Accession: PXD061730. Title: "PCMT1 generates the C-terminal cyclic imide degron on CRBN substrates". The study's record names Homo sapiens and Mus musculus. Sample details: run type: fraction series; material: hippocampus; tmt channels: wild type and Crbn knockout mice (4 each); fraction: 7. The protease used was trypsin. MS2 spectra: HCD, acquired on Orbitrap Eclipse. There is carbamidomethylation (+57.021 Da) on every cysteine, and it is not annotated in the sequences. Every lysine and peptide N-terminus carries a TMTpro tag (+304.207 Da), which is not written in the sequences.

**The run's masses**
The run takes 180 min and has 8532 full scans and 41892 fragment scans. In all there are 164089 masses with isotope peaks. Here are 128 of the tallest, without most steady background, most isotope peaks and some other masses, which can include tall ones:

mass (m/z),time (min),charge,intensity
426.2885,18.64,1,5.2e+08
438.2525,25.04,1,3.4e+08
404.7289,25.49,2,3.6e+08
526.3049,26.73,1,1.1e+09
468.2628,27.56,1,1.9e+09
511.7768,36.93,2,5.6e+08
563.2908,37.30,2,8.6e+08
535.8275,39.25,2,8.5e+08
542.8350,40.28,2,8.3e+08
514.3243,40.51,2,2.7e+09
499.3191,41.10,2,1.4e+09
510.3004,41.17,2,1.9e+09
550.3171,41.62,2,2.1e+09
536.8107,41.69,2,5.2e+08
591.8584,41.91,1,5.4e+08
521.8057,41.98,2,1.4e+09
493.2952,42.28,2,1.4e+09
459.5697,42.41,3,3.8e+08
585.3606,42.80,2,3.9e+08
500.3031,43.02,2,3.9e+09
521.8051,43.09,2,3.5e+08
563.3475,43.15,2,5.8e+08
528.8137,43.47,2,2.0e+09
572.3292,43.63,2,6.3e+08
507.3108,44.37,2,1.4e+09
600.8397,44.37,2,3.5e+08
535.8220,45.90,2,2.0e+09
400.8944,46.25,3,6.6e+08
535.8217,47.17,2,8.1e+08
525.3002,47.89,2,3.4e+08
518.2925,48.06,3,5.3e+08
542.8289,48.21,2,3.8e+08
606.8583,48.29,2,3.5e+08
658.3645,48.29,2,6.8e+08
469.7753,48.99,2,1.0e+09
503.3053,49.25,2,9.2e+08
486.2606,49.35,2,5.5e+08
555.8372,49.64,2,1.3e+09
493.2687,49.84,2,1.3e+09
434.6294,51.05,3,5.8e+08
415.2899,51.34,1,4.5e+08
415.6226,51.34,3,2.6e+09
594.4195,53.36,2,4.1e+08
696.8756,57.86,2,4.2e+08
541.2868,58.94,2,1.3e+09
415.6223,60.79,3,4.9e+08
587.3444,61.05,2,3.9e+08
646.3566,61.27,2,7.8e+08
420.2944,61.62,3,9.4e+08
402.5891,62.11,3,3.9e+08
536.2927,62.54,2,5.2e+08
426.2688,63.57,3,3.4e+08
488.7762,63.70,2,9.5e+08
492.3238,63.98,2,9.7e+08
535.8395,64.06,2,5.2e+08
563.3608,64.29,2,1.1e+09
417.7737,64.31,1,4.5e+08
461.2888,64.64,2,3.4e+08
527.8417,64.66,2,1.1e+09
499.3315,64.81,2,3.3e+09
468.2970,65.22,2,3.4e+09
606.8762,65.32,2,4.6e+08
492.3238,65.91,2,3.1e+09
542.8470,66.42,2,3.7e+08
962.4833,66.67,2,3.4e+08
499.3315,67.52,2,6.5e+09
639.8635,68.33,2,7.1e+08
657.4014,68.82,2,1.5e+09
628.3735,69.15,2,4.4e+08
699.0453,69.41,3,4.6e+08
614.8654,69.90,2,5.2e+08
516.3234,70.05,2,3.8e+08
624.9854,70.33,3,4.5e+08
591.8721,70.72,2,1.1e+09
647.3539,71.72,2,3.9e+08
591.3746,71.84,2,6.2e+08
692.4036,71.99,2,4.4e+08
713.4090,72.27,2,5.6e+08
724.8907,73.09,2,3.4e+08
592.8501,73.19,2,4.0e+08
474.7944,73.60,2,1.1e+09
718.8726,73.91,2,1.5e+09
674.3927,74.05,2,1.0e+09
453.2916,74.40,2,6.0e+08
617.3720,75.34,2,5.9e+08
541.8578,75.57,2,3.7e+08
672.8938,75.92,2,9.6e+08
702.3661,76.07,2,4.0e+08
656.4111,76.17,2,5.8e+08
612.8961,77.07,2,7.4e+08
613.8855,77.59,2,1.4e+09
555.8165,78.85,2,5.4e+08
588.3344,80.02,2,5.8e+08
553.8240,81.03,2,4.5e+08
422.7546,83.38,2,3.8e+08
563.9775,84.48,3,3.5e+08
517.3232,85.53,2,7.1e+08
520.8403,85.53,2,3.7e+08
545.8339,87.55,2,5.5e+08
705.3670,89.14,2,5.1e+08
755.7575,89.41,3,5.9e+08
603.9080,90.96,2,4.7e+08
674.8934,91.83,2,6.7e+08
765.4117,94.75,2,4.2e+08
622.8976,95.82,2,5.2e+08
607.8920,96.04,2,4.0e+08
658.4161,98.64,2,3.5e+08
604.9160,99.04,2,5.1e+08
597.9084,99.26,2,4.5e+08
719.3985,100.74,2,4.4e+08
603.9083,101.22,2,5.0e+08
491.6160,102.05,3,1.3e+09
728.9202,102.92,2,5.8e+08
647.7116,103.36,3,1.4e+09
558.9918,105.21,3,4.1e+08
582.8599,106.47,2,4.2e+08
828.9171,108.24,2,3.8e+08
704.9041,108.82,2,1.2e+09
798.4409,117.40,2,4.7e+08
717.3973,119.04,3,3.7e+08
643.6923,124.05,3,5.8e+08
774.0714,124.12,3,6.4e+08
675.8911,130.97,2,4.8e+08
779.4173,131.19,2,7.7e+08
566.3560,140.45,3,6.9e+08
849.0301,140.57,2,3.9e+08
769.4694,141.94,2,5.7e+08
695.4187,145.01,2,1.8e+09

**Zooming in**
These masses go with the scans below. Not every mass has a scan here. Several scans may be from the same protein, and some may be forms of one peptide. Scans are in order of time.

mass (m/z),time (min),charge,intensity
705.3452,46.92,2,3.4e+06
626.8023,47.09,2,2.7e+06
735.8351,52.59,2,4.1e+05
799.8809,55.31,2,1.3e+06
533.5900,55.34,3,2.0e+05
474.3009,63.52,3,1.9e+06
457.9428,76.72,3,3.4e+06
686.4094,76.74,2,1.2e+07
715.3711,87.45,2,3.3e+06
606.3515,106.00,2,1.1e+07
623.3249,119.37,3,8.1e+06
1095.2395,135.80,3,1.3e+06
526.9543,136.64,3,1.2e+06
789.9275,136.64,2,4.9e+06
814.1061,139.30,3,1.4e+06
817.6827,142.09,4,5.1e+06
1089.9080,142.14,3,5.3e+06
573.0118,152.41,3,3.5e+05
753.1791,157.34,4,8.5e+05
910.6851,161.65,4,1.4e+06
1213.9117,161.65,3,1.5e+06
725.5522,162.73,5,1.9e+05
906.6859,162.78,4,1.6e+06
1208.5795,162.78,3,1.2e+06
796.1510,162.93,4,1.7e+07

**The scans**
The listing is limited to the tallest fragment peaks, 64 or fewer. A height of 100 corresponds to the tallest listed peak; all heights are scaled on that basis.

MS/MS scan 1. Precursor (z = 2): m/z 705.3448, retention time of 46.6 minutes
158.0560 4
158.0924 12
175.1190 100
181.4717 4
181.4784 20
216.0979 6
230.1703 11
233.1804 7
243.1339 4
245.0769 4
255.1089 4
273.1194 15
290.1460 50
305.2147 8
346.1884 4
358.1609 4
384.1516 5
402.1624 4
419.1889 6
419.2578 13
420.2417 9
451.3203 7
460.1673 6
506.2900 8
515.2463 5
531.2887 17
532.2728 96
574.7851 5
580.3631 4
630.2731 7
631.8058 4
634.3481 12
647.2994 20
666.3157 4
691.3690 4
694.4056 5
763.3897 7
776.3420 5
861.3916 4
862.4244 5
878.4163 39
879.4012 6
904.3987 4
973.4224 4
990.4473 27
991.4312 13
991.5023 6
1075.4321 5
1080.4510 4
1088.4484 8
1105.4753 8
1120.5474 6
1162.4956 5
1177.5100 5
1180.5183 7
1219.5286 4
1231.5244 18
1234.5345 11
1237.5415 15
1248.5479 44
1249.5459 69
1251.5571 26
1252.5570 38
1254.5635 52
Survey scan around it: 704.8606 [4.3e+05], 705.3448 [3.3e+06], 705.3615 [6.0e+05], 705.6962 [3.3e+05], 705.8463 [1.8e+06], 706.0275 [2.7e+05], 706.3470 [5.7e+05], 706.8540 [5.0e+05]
Explained peaks:
175.1190: y1 +R
290.1460: y2 +D
419.1889: y3 +Q(+0.98)
532.2728: y4 +L
647.2994: y5 +D
776.3420: y6 +E
904.3987: y7 +Q
991.4312: y8 +S
419.2578: b1 +N
506.2900: b2 +S
634.3481: b3 +Q
763.3897: b4 +E
878.4163: b5 +D
991.5023: b6 +L
1120.5474: b7 +Q(+0.98)
158.0924: y1-NH3
273.1194: y2-NH3
402.1624: y3-NH3
515.2463: y4-NH3
630.2731: y5-NH3
973.4224: y8-H2O
861.3916: b5-NH3
216.0979: internal SQ
243.1339: internal LQ(+0.98)
245.0769: internal ED
358.1609: internal EDL
460.1673: internal SQED
305.2147: whole tag
Peptide call: NSQEDLQ(+0.98)DR
Match probability: 0.99
Source protein: Transcription elongation factor A protein-like 5 (Tceal5, Q8CCT4) (or a close relative)

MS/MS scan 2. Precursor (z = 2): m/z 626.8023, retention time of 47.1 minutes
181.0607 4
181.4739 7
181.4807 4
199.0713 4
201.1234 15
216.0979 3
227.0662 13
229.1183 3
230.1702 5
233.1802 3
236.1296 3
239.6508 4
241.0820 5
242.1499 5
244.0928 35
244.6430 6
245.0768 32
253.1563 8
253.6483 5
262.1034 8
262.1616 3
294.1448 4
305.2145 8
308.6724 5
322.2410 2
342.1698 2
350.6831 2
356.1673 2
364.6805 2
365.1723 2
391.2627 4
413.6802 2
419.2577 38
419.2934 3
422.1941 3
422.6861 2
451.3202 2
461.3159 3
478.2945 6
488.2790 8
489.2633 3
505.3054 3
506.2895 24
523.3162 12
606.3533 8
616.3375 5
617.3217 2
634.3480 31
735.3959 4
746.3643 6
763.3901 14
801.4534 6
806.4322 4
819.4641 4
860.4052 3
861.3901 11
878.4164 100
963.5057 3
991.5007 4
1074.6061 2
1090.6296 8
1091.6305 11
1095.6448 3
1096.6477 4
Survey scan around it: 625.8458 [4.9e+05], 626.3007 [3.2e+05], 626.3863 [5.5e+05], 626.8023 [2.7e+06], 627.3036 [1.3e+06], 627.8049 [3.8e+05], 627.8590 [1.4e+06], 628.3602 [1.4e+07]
Compared with scan 1, this peptide measures about 157.09 Da lighter. The peaks in common include that scan's b1, b2, b3, b4, b5 and b6. Moved by the same mass: scan 1's y3 to 262.1034 (y2 here).
Explained peaks:
262.1034: y2 +QD
419.2577: b1 +N
506.2895: b2 +S
634.3480: b3 +Q
763.3901: b4 +E
878.4164: b5 +D
991.5007: b6 +L
244.0928: y2-H2O
245.0768: y2-NH3
488.2790: b2-H2O
489.2633: b2-NH3
616.3375: b3-H2O
617.3217: b3-NH3
746.3643: b4-NH3
860.4052: b5-H2O
861.3901: b5-NH3
391.2627: a1
478.2945: a2
606.3533: a3
735.3959: a4
963.5057: a6
201.1234: internal DL-CO
216.0979: internal SQ
229.1183: internal DL
242.1499: internal LQ
305.2145: whole tag
Peptide call: NSQEDLQD
Match probability: 0.99
Source protein: Transcription elongation factor A protein-like 5 (Tceal5, Q8CCT4) (or a close relative)

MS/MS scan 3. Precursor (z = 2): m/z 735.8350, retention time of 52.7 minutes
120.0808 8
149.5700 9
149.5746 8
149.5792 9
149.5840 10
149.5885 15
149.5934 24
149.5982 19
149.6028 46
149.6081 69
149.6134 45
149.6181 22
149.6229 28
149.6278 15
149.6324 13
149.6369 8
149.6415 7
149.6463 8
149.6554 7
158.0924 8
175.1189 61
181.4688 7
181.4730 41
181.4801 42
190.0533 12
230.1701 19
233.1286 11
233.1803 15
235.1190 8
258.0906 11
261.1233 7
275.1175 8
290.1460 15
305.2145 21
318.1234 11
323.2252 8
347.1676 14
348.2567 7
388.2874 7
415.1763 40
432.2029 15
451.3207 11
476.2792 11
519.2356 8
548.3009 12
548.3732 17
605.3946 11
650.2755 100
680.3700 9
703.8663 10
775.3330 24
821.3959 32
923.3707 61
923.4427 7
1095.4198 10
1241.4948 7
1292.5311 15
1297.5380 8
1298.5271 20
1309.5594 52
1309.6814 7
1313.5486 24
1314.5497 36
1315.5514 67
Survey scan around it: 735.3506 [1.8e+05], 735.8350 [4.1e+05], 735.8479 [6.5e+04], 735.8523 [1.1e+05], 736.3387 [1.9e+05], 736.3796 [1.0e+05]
Explained peaks:
175.1189: y1 +R
432.2029: y3 +PC
519.2356: y4 +S
650.2755: y5 +M
923.3707: y8 +SAD
1095.4198: y10 +GD
548.3009: b3 +AGD
821.3959: b6 +SAD
158.0924: y1-NH3
318.1234: y2-NH3
415.1763: y3-NH3
348.2567: a1
305.2145: whole tag
Peptide call: AGDSADMSPCR
Match probability: 0.99
Source protein: Ras-specific guanine nucleotide-releasing factor 2 (Rasgrf2, P70392)

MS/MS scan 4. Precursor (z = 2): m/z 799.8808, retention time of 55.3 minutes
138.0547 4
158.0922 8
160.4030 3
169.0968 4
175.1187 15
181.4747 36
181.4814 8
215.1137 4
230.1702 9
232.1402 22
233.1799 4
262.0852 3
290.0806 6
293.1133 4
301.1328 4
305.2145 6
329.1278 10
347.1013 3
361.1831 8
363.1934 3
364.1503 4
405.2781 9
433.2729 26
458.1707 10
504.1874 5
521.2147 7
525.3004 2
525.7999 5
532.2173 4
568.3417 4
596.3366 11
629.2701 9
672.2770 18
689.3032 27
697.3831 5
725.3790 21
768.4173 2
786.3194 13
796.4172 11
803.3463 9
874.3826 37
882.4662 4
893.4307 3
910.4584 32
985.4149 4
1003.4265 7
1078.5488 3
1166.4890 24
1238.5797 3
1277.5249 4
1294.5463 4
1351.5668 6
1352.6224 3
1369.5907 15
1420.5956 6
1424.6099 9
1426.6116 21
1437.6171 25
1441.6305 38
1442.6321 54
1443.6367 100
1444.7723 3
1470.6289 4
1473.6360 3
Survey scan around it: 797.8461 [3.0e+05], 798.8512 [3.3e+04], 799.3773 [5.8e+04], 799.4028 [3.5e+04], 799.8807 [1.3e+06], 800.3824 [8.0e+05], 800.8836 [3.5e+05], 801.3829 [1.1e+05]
Explained peaks:
175.1187: y1 +R
232.1402: y2 +G
361.1831: y3 +E
521.2147: y4 +C
689.3032: y6 +PA
803.3463: y7 +N
874.3826: y8 +A
1003.4265: y9 +E
1166.4890: y10 +Y
433.2729: b1 +Q
596.3366: b2 +Y
725.3790: b3 +E
796.4172: b4 +A
910.4584: b5 +N
1078.5488: b7 +PA
1238.5797: b8 +C
158.0922: y1-NH3
215.1137: y2-NH3
504.1874: y4-NH3
672.2770: y6-NH3
786.3194: y7-NH3
985.4149: y9-H2O
893.4307: b5-NH3
405.2781: a1
568.3417: a2
697.3831: a3
768.4173: a4
882.4662: a5
169.0968: internal PA
262.0852: internal CE-CO
290.0806: internal CE
293.1133: internal YE
329.1278: internal PAC
347.1013: internal CEG
364.1503: internal YEA
458.1707: internal PACE
305.2145: whole tag
Peptide call: QYEANPACEGR
Match probability: 0.99
Source protein: Ras-specific guanine nucleotide-releasing factor 2 (Rasgrf2, P70392)

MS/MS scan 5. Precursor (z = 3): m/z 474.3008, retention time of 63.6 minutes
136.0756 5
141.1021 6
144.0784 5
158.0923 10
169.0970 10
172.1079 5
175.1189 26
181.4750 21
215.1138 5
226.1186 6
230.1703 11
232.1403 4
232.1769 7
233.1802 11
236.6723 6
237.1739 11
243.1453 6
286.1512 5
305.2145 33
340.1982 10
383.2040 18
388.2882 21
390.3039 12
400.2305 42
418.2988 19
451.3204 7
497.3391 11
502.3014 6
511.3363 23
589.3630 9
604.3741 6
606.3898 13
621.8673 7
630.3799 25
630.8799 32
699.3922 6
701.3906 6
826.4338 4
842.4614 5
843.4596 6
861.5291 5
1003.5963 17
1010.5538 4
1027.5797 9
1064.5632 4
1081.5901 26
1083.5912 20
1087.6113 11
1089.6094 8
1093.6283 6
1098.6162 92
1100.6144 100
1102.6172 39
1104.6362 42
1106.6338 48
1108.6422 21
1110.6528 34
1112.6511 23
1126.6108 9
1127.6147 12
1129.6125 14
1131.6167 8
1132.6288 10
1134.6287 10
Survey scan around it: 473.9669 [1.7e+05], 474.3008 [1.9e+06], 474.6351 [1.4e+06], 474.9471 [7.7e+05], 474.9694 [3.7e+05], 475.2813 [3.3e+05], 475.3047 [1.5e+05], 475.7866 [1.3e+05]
Explained peaks:
175.1189: y1 +R
232.1403: y2 +G
400.2305: y4 +PA
1003.5963: y7 +GNK
502.3014: y7^2
418.2988: b1 +I
589.3630: b3 +GN
511.3363: b4^2 +K
158.0923: y1-NH3
215.1138: y2-NH3
286.1512: y3-NH3
383.2040: y4-NH3
390.3039: a1
305.2145: whole tag
Peptide call: IGNKPAGR
Match probability: 0.99
Source protein: Peptidyl-prolyl cis-trans isomerase E (Ppie, Q9QZH3)

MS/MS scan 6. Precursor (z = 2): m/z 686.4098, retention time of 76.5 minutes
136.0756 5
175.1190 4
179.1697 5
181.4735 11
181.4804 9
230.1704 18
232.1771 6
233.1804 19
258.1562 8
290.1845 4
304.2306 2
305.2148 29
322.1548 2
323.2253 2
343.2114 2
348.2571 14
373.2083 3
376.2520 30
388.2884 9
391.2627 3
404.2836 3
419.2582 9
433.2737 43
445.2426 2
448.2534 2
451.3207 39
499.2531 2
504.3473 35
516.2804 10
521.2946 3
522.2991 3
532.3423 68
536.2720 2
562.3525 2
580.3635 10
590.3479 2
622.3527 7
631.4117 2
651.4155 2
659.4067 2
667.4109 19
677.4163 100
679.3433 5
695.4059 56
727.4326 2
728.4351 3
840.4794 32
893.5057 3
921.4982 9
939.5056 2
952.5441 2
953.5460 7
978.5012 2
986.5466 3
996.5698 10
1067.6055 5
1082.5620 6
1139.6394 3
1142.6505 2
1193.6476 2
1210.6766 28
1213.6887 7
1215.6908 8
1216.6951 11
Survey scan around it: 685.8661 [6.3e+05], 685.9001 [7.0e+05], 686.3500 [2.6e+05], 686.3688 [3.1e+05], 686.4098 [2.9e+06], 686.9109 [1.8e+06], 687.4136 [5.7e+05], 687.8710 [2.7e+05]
Explained peaks:
451.3207: y1 +K
580.3635: y2 +E
677.4163: y3 +P
840.4794: y4 +Y
996.5698: y6 +GV
376.2520: b1 +A
433.2737: b2 +G
532.3423: b3 +V
695.4059: b4 +Y
921.4982: b6 +PE
562.3525: y2-H2O
659.4067: y3-H2O
348.2571: a1
504.3473: a3
667.4109: a4
893.5057: a6
136.0756: imm(Y)
305.2148: whole tag
Peptide call: AGVYPEK
Match probability: 0.99
Source protein: Dynamin-2 (Dnm2, P39054)

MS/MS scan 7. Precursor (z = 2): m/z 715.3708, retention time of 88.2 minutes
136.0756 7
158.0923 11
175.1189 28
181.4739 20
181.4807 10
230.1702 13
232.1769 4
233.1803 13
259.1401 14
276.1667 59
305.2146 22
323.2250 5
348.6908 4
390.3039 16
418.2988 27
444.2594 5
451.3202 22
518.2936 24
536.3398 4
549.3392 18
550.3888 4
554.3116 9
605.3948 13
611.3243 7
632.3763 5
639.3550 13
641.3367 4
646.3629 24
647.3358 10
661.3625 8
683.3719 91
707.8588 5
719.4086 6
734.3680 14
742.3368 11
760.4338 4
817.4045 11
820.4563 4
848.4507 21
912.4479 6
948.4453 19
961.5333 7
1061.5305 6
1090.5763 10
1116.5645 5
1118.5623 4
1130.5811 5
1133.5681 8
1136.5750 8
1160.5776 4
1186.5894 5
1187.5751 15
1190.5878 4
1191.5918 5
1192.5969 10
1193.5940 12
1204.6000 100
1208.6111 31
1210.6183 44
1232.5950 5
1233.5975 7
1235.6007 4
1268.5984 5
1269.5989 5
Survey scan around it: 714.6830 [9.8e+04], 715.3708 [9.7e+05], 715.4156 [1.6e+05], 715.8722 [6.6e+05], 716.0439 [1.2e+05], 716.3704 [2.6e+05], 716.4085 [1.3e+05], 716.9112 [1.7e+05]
Explained peaks:
175.1189: y1 +R
276.1667: y2 +T
518.2936: y4 +LE
647.3358: y5 +E
734.3680: y6 +S
418.2988: b1 +L
549.3392: b2 +M
912.4479: b5 +M(+15.99)SE
158.0923: y1-NH3
259.1401: y2-NH3
817.4045: y7-CH4SO
948.4453: y8-CH4SO
632.3763: b3-CH4SO
719.4086: b4-CH4SO
848.4507: b5-CH4SO
961.5333: b6-CH4SO
1090.5763: b7-CH4SO
1136.5750: b7-H2O
390.3039: a1
683.3719: parent-CH4SO^2
305.2146: whole tag
Peptide call: LMM(+15.99)SELETR
Match probability: 0.98
Source protein: Adenylate kinase 4, mitochondrial (Ak4, Q9WUR9)

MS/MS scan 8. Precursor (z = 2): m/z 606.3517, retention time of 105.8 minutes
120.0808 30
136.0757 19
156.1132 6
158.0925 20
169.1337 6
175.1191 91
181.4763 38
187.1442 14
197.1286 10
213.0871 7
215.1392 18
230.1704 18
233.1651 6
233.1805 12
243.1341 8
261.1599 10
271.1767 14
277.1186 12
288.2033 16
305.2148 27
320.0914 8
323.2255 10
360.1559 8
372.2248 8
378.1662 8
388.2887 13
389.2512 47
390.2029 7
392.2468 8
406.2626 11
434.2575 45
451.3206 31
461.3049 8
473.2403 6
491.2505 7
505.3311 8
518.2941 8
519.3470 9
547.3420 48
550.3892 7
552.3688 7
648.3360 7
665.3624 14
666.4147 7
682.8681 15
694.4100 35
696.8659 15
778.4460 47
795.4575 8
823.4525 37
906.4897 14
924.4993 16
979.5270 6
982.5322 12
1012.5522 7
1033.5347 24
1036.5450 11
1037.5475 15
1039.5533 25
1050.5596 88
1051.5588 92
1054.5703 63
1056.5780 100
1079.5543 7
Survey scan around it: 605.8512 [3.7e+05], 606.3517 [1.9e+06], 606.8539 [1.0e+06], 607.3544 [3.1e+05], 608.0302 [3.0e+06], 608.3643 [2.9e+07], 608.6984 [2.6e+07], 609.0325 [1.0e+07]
Explained peaks:
175.1191: y1 +R
288.2033: y2 +L
389.2512: y3 +T
518.2941: y4 +E
665.3624: y5 +F
778.4460: y6 +I
434.2575: b1 +E
547.3420: b2 +I
694.4100: b3 +F
823.4525: b4 +E
924.4993: b5 +T
158.0925: y1-NH3
271.1767: y2-NH3
372.2248: y3-NH3
648.3360: y5-NH3
906.4897: b5-H2O
406.2626: a1
519.3470: a2
666.4147: a3
795.4575: a4
360.1559: internal FET-H2O
378.1662: internal FET
390.2029: internal IFE
491.2505: internal IFET
120.0808: imm(F)
305.2148: whole tag
Peptide call: EIFETLR
Match probability: 0.99
Source protein: Protein PBDC1 (Pbdc1, Q9D0B6)

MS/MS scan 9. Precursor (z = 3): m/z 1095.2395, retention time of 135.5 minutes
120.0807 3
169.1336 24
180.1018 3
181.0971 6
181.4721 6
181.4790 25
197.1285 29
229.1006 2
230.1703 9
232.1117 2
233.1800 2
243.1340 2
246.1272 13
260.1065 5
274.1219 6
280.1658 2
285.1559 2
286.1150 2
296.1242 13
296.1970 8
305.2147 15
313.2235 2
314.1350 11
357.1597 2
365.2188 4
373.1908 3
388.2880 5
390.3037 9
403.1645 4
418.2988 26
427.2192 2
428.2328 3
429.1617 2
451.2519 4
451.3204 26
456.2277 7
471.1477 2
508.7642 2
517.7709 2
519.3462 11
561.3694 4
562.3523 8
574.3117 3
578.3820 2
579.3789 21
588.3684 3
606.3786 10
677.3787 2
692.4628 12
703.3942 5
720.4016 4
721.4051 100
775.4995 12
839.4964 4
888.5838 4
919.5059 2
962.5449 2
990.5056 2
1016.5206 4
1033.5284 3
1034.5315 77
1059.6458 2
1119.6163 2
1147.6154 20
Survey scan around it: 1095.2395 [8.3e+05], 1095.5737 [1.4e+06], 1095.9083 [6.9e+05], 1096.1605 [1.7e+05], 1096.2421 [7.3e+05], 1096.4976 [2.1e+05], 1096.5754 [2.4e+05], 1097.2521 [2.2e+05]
Explained peaks:
451.3204: y1 +K
579.3789: y2 +Q
692.4628: y3 +I
839.4964: y4 +M(+15.99)
418.2988: b1 +L
519.3462: b2 +T
606.3786: b3 +S
721.4051: b4 +D
919.5059: b6 +PT
1034.5315: b7 +D
1147.6154: b8 +I
561.3694: y2-H2O
562.3523: y2-NH3
775.4995: y4-CH4SO
888.5838: y5-CH4SO
1059.6458: y7-CH4SO
588.3684: b3-H2O
703.3942: b4-H2O
1016.5206: b7-H2O
390.3037: a1
578.3820: a3
1119.6163: a8
169.1336: internal PV-CO
197.1285: internal PV
232.1117: internal VC-CO
243.1340: internal LE
246.1272: internal CL-CO
260.1065: internal VC
274.1219: internal CL
285.1559: internal GNI
286.1150: internal NGN
296.1242: internal DPT-H2O
296.1970: internal PVV
314.1350: internal DPT
373.1908: internal VCL
403.1645: internal CLE
427.2192: internal PTDI
429.1617: internal DPTD
456.2277: internal PVVC
305.2147: whole tag
Peptide call: LTSDPTDIPVVCLESDNGNIM(+15.99)IQK
Match probability: 0.90
Source protein: Ragulator complex protein LAMTOR5 (Lamtor5, Q9D1L9)

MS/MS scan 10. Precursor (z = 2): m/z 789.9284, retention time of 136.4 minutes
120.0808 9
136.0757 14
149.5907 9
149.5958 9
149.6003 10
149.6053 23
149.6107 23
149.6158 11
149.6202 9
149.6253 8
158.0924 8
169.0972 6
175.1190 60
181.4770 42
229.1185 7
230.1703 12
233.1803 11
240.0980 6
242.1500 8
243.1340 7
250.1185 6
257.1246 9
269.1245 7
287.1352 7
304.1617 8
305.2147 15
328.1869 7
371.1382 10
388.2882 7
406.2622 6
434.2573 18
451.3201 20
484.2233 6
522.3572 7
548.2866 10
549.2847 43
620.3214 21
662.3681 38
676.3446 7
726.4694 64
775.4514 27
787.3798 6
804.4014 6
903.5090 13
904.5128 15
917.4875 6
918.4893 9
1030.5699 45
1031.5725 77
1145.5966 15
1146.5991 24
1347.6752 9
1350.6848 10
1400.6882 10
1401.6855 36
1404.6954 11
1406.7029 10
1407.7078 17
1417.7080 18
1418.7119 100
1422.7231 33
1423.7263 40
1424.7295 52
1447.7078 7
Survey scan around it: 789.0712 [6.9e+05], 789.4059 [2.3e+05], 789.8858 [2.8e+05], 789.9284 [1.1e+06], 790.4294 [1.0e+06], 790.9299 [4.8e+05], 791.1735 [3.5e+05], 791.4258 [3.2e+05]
Explained peaks:
175.1190: y1 +R
304.1617: y2 +E
548.2866: y4 +ML
676.3446: y5 +Q
804.4014: y6 +Q
917.4875: y7 +L
1030.5699: y8 +L
1145.5966: y9 +D
434.2573: b1 +E
549.2847: b2 +D
662.3681: b3 +L
775.4514: b4 +L
903.5090: b5 +Q
1031.5725: b6 +Q
158.0924: y1-NH3
287.1352: y2-NH3
787.3798: y6-NH3
406.2622: a1
305.2147: whole tag
904.5128: b5 M+1
Peptide call: EDLLQQMLER
Match probability: 0.99
Source protein: H(+)/Cl(-) exchange transporter 6 (Clcn6, O35454)

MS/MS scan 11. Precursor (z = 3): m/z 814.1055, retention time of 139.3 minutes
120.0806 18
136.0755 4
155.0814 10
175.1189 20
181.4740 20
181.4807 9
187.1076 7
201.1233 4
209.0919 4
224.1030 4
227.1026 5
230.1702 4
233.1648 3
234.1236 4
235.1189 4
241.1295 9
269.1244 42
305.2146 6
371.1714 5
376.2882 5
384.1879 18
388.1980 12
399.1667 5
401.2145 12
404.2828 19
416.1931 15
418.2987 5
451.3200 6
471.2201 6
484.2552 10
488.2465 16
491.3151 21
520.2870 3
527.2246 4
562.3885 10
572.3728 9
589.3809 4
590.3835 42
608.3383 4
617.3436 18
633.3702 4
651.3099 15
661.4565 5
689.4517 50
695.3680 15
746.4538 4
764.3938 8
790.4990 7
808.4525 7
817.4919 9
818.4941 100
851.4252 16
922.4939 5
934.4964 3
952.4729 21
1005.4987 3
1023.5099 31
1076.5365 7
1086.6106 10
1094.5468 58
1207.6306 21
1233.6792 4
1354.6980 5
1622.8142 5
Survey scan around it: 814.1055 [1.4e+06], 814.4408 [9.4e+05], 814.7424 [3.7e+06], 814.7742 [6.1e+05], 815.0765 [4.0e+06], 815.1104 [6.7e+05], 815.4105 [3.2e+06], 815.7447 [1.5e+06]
Explained peaks:
175.1189: y1 +R
401.2145: y3 +PE
488.2465: y4 +S
651.3099: y5 +Y
764.3938: y6 +L
851.4252: y7 +S
952.4729: y8 +T
1023.5099: y9 +A
1094.5468: y10 +A
1207.6306: y11 +I
1354.6980: y12 +F
1622.8142: y15 +PGN
404.2828: b1 +V
491.3151: b2 +S
590.3835: b3 +V
689.4517: b4 +V
818.4941: b5 +E
1086.6106: b8 +PGN
1233.6792: b9 +F
384.1879: y3-NH3
471.2201: y4-NH3
1005.4987: y9-H2O
1076.5365: y10-H2O
572.3728: b3-H2O
376.2882: a1
562.3885: a3
661.4565: a4
790.4990: a5
155.0814: internal PG
187.1076: internal SV
201.1233: internal SL
209.0919: internal EP-H2O
227.1026: internal EP
269.1244: internal PGN
416.1931: internal PGNF
120.0806: imm(F)
136.0755: imm(Y)
305.2146: whole tag
Peptide call: VSVVEPGNFIAATSLYSPER
Match probability: 0.99
Source protein: D-beta-hydroxybutyrate dehydrogenase, mitochondrial (Bdh1, Q80XN0)

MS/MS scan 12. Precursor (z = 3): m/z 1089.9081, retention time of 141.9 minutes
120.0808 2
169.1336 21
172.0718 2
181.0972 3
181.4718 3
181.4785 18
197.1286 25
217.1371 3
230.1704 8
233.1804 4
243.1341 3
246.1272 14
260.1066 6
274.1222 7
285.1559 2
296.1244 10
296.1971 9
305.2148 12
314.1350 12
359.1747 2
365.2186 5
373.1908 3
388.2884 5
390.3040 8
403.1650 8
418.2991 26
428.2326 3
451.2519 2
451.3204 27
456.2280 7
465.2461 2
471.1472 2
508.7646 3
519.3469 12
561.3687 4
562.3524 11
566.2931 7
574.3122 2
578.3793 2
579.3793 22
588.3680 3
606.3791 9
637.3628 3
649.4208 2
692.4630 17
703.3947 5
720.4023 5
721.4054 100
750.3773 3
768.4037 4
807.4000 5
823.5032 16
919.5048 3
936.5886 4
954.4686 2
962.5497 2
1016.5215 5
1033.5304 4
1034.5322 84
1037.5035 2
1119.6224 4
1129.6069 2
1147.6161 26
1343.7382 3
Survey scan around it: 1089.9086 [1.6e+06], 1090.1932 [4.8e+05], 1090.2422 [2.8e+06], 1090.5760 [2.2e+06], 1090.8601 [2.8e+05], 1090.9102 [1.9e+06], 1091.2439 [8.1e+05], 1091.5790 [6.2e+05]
Relative to scan 9, this peptide measures about 15.99 Da lighter. Shared peaks include that scan's b3, b4, b6, b7, b8, y1, y2 and y3. Moved by the same mass: scan 9's y4 to 823.5032.
Explained peaks:
451.3204: y1 +K
579.3793: y2 +Q
692.4630: y3 +I
823.5032: y4 +M
936.5886: y5 +I
418.2991: b1 +L
519.3469: b2 +T
606.3791: b3 +S
721.4054: b4 +D
919.5048: b6 +PT
1034.5322: b7 +D
1147.6161: b8 +I
1343.7382: b10 +PV
561.3687: y2-H2O
562.3524: y2-NH3
588.3680: b3-H2O
703.3947: b4-H2O
1016.5215: b7-H2O
1129.6069: b8-H2O
390.3040: a1
578.3793: a3
1119.6224: a8
169.1336: internal PV-CO
172.0718: internal NG
197.1286: internal PV
243.1341: internal LE
246.1272: internal CL-CO
260.1066: internal VC
274.1222: internal CL
285.1559: internal GNI
296.1244: internal DPT-H2O
296.1971: internal PVV
314.1350: internal DPT
359.1747: internal VVC
373.1908: internal VCL
403.1650: internal CLE
456.2280: internal PVVC
305.2148: whole tag
Peptide call: LTSDPTDIPVVCLESDNGNIMIQK
Match probability: 0.99
Source protein: Ragulator complex protein LAMTOR5 (Lamtor5, Q9D1L9)

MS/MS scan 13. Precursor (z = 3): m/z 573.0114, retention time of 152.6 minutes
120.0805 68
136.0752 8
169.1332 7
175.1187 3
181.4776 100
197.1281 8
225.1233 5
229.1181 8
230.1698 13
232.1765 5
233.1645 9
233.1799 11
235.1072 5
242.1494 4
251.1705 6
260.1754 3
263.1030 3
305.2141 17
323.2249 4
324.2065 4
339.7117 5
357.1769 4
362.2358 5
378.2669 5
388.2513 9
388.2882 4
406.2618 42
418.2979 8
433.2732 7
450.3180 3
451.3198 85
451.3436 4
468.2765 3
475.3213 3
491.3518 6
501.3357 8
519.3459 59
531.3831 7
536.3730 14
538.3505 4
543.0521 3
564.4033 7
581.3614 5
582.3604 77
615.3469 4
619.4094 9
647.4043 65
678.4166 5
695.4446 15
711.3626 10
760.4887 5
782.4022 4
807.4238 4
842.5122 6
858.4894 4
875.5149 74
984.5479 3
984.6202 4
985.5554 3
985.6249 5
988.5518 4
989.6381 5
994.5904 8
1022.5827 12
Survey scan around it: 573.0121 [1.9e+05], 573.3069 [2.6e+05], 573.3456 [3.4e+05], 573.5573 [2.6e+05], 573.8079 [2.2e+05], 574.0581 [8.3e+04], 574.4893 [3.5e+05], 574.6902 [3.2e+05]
Explained peaks:
451.3198: y1 +K
582.3604: y2 +M
695.4446: y3 +L
842.5122: y4 +F
406.2618: b1 +T
519.3459: b2 +L
647.4043: b3 +Q
760.4887: b4 +L
875.5149: b5 +D
1022.5827: b6 +F
678.4166: y3-NH3
339.7117: y3-NH3^2
501.3357: b2-H2O
858.4894: b5-NH3
378.2669: a1
491.3518: a2
619.4094: a3
994.5904: a6
229.1181: internal LD
235.1072: internal DF-CO
242.1494: internal LQ
263.1030: internal DF
357.1769: internal QLD
120.0805: imm(F)
305.2141: whole tag
Peptide call: TLQLDFLMK
Match probability: 0.99
Source protein: Dynactin subunit 6 (Dctn6, Q9WUB4)

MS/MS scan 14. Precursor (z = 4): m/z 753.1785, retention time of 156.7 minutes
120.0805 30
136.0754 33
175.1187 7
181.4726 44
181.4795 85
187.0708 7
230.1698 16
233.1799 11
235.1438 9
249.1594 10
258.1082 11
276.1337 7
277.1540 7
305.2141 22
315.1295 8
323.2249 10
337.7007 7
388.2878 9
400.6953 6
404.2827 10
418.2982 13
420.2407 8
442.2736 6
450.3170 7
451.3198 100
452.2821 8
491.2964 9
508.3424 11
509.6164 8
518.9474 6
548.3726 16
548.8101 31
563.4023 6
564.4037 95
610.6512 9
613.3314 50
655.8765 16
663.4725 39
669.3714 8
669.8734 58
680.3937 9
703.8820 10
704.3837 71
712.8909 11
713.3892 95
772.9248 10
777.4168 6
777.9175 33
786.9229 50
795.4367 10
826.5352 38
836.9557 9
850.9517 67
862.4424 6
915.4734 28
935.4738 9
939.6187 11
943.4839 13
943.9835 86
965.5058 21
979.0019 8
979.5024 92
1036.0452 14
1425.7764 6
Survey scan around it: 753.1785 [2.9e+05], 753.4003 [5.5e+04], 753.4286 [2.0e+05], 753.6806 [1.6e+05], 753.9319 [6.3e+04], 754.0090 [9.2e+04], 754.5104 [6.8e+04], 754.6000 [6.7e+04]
Explained peaks:
451.3198: y1 +K
564.4037: y2 +I
663.4725: y3 +V
826.5352: y4 +Y
939.6187: y5 +I
420.2407: b1 +D
491.2964: b3^2 +KE
548.8101: b4^2 +D
613.3314: b5^2 +E
669.8734: b6^2 +L
1425.7764: b7 +S
713.3892: b7^2
786.9229: b8^2 +F
850.9517: b9^2 +Q
915.4734: b10^2 +E
943.9835: b11^2 +G
979.5024: b12^2 +A
1036.0452: b13^2 +I
704.3837: b7-H2O^2
777.9175: b8-H2O^2
935.4738: b11-NH3^2
187.0708: internal EG
249.1594: internal IY-CO
258.1082: internal QE
276.1337: internal FQ
277.1540: internal IY
315.1295: internal QEG
120.0805: imm(F)
136.0754: imm(Y)
305.2141: whole tag
Peptide call: DKEDELSFQEGAIIYVIK
Match probability: 0.99
Source protein: Abl interactor 2 (Abi2, P62484)

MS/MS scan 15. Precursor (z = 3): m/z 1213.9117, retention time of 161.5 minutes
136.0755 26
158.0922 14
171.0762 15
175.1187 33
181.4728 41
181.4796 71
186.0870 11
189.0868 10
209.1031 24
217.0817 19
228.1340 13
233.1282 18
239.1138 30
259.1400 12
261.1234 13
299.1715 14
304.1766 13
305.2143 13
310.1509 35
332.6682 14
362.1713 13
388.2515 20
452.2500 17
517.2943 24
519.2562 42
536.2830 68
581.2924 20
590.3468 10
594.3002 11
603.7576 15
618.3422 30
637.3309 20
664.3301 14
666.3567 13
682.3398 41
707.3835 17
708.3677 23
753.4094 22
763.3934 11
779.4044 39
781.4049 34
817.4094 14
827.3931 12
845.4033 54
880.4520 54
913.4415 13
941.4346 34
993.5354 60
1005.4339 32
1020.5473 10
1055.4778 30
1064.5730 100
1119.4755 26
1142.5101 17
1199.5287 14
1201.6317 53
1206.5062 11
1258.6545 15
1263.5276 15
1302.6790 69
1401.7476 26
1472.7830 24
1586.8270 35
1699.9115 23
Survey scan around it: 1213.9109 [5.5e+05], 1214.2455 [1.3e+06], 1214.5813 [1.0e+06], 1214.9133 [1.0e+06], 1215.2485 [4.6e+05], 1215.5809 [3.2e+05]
Explained peaks:
175.1187: y1 +R
536.2830: y4 +PYT
637.3309: y5 +T
708.3677: y6 +A
779.4044: y7 +A
880.4520: y8 +T
993.5354: y9 +L
1064.5730: y10 +A
1201.6317: y11 +H
1302.6790: y12 +T
1401.7476: y13 +V
1472.7830: y14 +A
1586.8270: y15 +N
1699.9115: y16 +I
452.2500: b1 +M(+15.99)
581.2924: b2 +E
682.3398: b3 +T
845.4033: b4 +Y
1005.4339: b5 +C
1119.4755: b6 +N
1206.5062: b7 +S
1263.5276: b8 +G
158.0922: y1-NH3
259.1400: y2-NH3
519.2562: y4-NH3
517.2943: b2-CH4SO
618.3422: b3-CH4SO
664.3301: b3-H2O
781.4049: b4-CH4SO
827.3931: b4-H2O
941.4346: b5-CH4SO
1055.4778: b6-CH4SO
1142.5101: b7-CH4SO
1199.5287: b8-CH4SO
817.4094: a4
171.0762: internal ST-H2O
186.0870: internal NA
189.0868: internal ST
209.1031: internal HA
217.0817: internal TD
228.1340: internal IN
233.1282: internal PY-CO
239.1138: internal TH
261.1234: internal PY
299.1715: internal INA
310.1509: internal THA
362.1713: internal TPY
136.0755: imm(Y)
305.2143: whole tag
Peptide call: M(+15.99)ETYCNSGSTDTSSVINAVTHALTAATPYTR
Match probability: 0.99
Source protein: D-beta-hydroxybutyrate dehydrogenase, mitochondrial (Bdh1, Q80XN0)

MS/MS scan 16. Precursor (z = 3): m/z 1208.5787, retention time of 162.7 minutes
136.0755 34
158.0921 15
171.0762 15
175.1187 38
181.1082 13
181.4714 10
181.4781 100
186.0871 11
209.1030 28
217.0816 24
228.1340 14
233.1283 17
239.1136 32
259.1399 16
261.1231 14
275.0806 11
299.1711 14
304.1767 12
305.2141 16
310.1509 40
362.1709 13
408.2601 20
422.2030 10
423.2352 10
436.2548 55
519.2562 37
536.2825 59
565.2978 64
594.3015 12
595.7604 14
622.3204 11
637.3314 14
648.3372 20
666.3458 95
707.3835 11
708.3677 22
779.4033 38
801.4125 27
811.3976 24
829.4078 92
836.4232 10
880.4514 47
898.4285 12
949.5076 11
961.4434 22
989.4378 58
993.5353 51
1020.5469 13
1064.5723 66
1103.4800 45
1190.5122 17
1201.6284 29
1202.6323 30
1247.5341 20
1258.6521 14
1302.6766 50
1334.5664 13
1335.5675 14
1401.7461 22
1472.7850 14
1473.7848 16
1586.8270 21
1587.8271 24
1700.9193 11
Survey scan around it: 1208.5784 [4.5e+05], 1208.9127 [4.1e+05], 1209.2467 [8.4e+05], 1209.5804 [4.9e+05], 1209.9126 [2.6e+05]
Against scan 15, this peptide measures about 16.00 Da lighter. Shared peaks include that scan's y8, y9, y10, y11, y12, y13, y14 and y15. Moved by the same mass: scan 15's b1 to 436.2548, b2 to 565.2978, b3 to 666.3458, b4 to 829.4078, b5 to 989.4378.
Explained peaks:
175.1187: y1 +R
536.2825: y4 +PYT
637.3314: y5 +T
708.3677: y6 +A
779.4033: y7 +A
880.4514: y8 +T
993.5353: y9 +L
1064.5723: y10 +A
1201.6284: y11 +H
1302.6766: y12 +T
1401.7461: y13 +V
1472.7850: y14 +A
1586.8270: y15 +N
436.2548: b1 +M
565.2978: b2 +E
666.3458: b3 +T
829.4078: b4 +Y
989.4378: b5 +C
1103.4800: b6 +N
1190.5122: b7 +S
1247.5341: b8 +G
1334.5664: b9 +S
158.0921: y1-NH3
259.1399: y2-NH3
422.2030: y3-NH3
519.2562: y4-NH3
648.3372: b3-H2O
811.3976: b4-H2O
408.2601: a1
801.4125: a4
961.4434: a5
181.1082: internal HA-CO
186.0871: internal NA
209.1030: internal HA
217.0816: internal TD
228.1340: internal IN
233.1283: internal PY-CO
239.1136: internal TH
261.1231: internal PY
275.0806: internal CN
299.1711: internal INA
310.1509: internal THA
362.1709: internal TPY
423.2352: internal THAL
136.0755: imm(Y)
305.2141: whole tag
1202.6323: y11 M+1
1335.5675: b9 M+1
1473.7848: y14 M+1
1587.8271: y15 M+1
Peptide call: METYCNSGSTDTSSVINAVTHALTAATPYTR
Match probability: 0.99
Source protein: D-beta-hydroxybutyrate dehydrogenase, mitochondrial (Bdh1, Q80XN0)

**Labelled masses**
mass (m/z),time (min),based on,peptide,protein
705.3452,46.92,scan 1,NSQEDLQ(+0.98)DR,Tceal5 (or a close relative)
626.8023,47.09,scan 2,NSQEDLQD,Tceal5 (or a close relative)
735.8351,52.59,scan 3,AGDSADMSPCR,Rasgrf2
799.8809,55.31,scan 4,QYEANPACEGR,Rasgrf2
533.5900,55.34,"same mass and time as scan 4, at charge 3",QYEANPACEGR,Rasgrf2
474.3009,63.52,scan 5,IGNKPAGR,Ppie
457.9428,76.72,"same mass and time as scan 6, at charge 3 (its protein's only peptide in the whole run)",AGVYPEK,Dnm2 (rests on one peptide)
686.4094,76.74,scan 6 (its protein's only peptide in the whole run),AGVYPEK,Dnm2 (rests on one peptide)
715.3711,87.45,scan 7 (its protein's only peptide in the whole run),LMM(+15.99)SELETR,Ak4 (rests on one peptide)
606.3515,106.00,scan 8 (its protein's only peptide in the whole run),EIFETLR,Pbdc1 (rests on one peptide)
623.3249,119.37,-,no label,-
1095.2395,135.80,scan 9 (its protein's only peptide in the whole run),LTSDPTDIPVVCLESDNGNIM(+15.99)IQK,Lamtor5 (rests on one peptide)
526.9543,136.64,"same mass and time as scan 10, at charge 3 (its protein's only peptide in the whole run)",EDLLQQMLER,Clcn6 (rests on one peptide)
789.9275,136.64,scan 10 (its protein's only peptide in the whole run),EDLLQQMLER,Clcn6 (rests on one peptide)
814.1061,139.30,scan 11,VSVVEPGNFIAATSLYSPER,Bdh1
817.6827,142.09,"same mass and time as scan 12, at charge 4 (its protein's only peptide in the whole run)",LTSDPTDIPVVCLESDNGNIMIQK,Lamtor5 (rests on one peptide)
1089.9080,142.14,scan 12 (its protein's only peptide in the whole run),LTSDPTDIPVVCLESDNGNIMIQK,Lamtor5 (rests on one peptide)
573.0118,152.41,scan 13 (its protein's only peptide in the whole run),TLQLDFLMK,Dctn6 (rests on one peptide)
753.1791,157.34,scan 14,DKEDELSFQEGAIIYVIK,Abi2
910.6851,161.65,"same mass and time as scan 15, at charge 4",M(+15.99)ETYCNSGSTDTSSVINAVTHALTAATPYTR,Bdh1
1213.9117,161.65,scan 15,M(+15.99)ETYCNSGSTDTSSVINAVTHALTAATPYTR,Bdh1
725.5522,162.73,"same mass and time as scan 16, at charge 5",METYCNSGSTDTSSVINAVTHALTAATPYTR,Bdh1
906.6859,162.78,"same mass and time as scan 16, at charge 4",METYCNSGSTDTSSVINAVTHALTAATPYTR,Bdh1
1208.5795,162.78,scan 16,METYCNSGSTDTSSVINAVTHALTAATPYTR,Bdh1
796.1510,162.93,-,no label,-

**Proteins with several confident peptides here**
- Scans 1 and 2: 2 peptides of Transcription elongation factor A protein-like 5 (Tceal5, Q8CCT4). These scans cover residues 123-131 of its 200 residues. Each could also come from a close relative.
- Scans 3 and 4: 2 peptides of Ras-specific guanine nucleotide-releasing factor 2 (Rasgrf2, P70392). These scans cover residues 365-375 and 794-804 of its 1189 residues.
- Scans 11, 15 and 16: 2 peptides of D-beta-hydroxybutyrate dehydrogenase, mitochondrial (Bdh1, Q80XN0). These scans cover residues 233-252 and 284-314 of its 343 residues.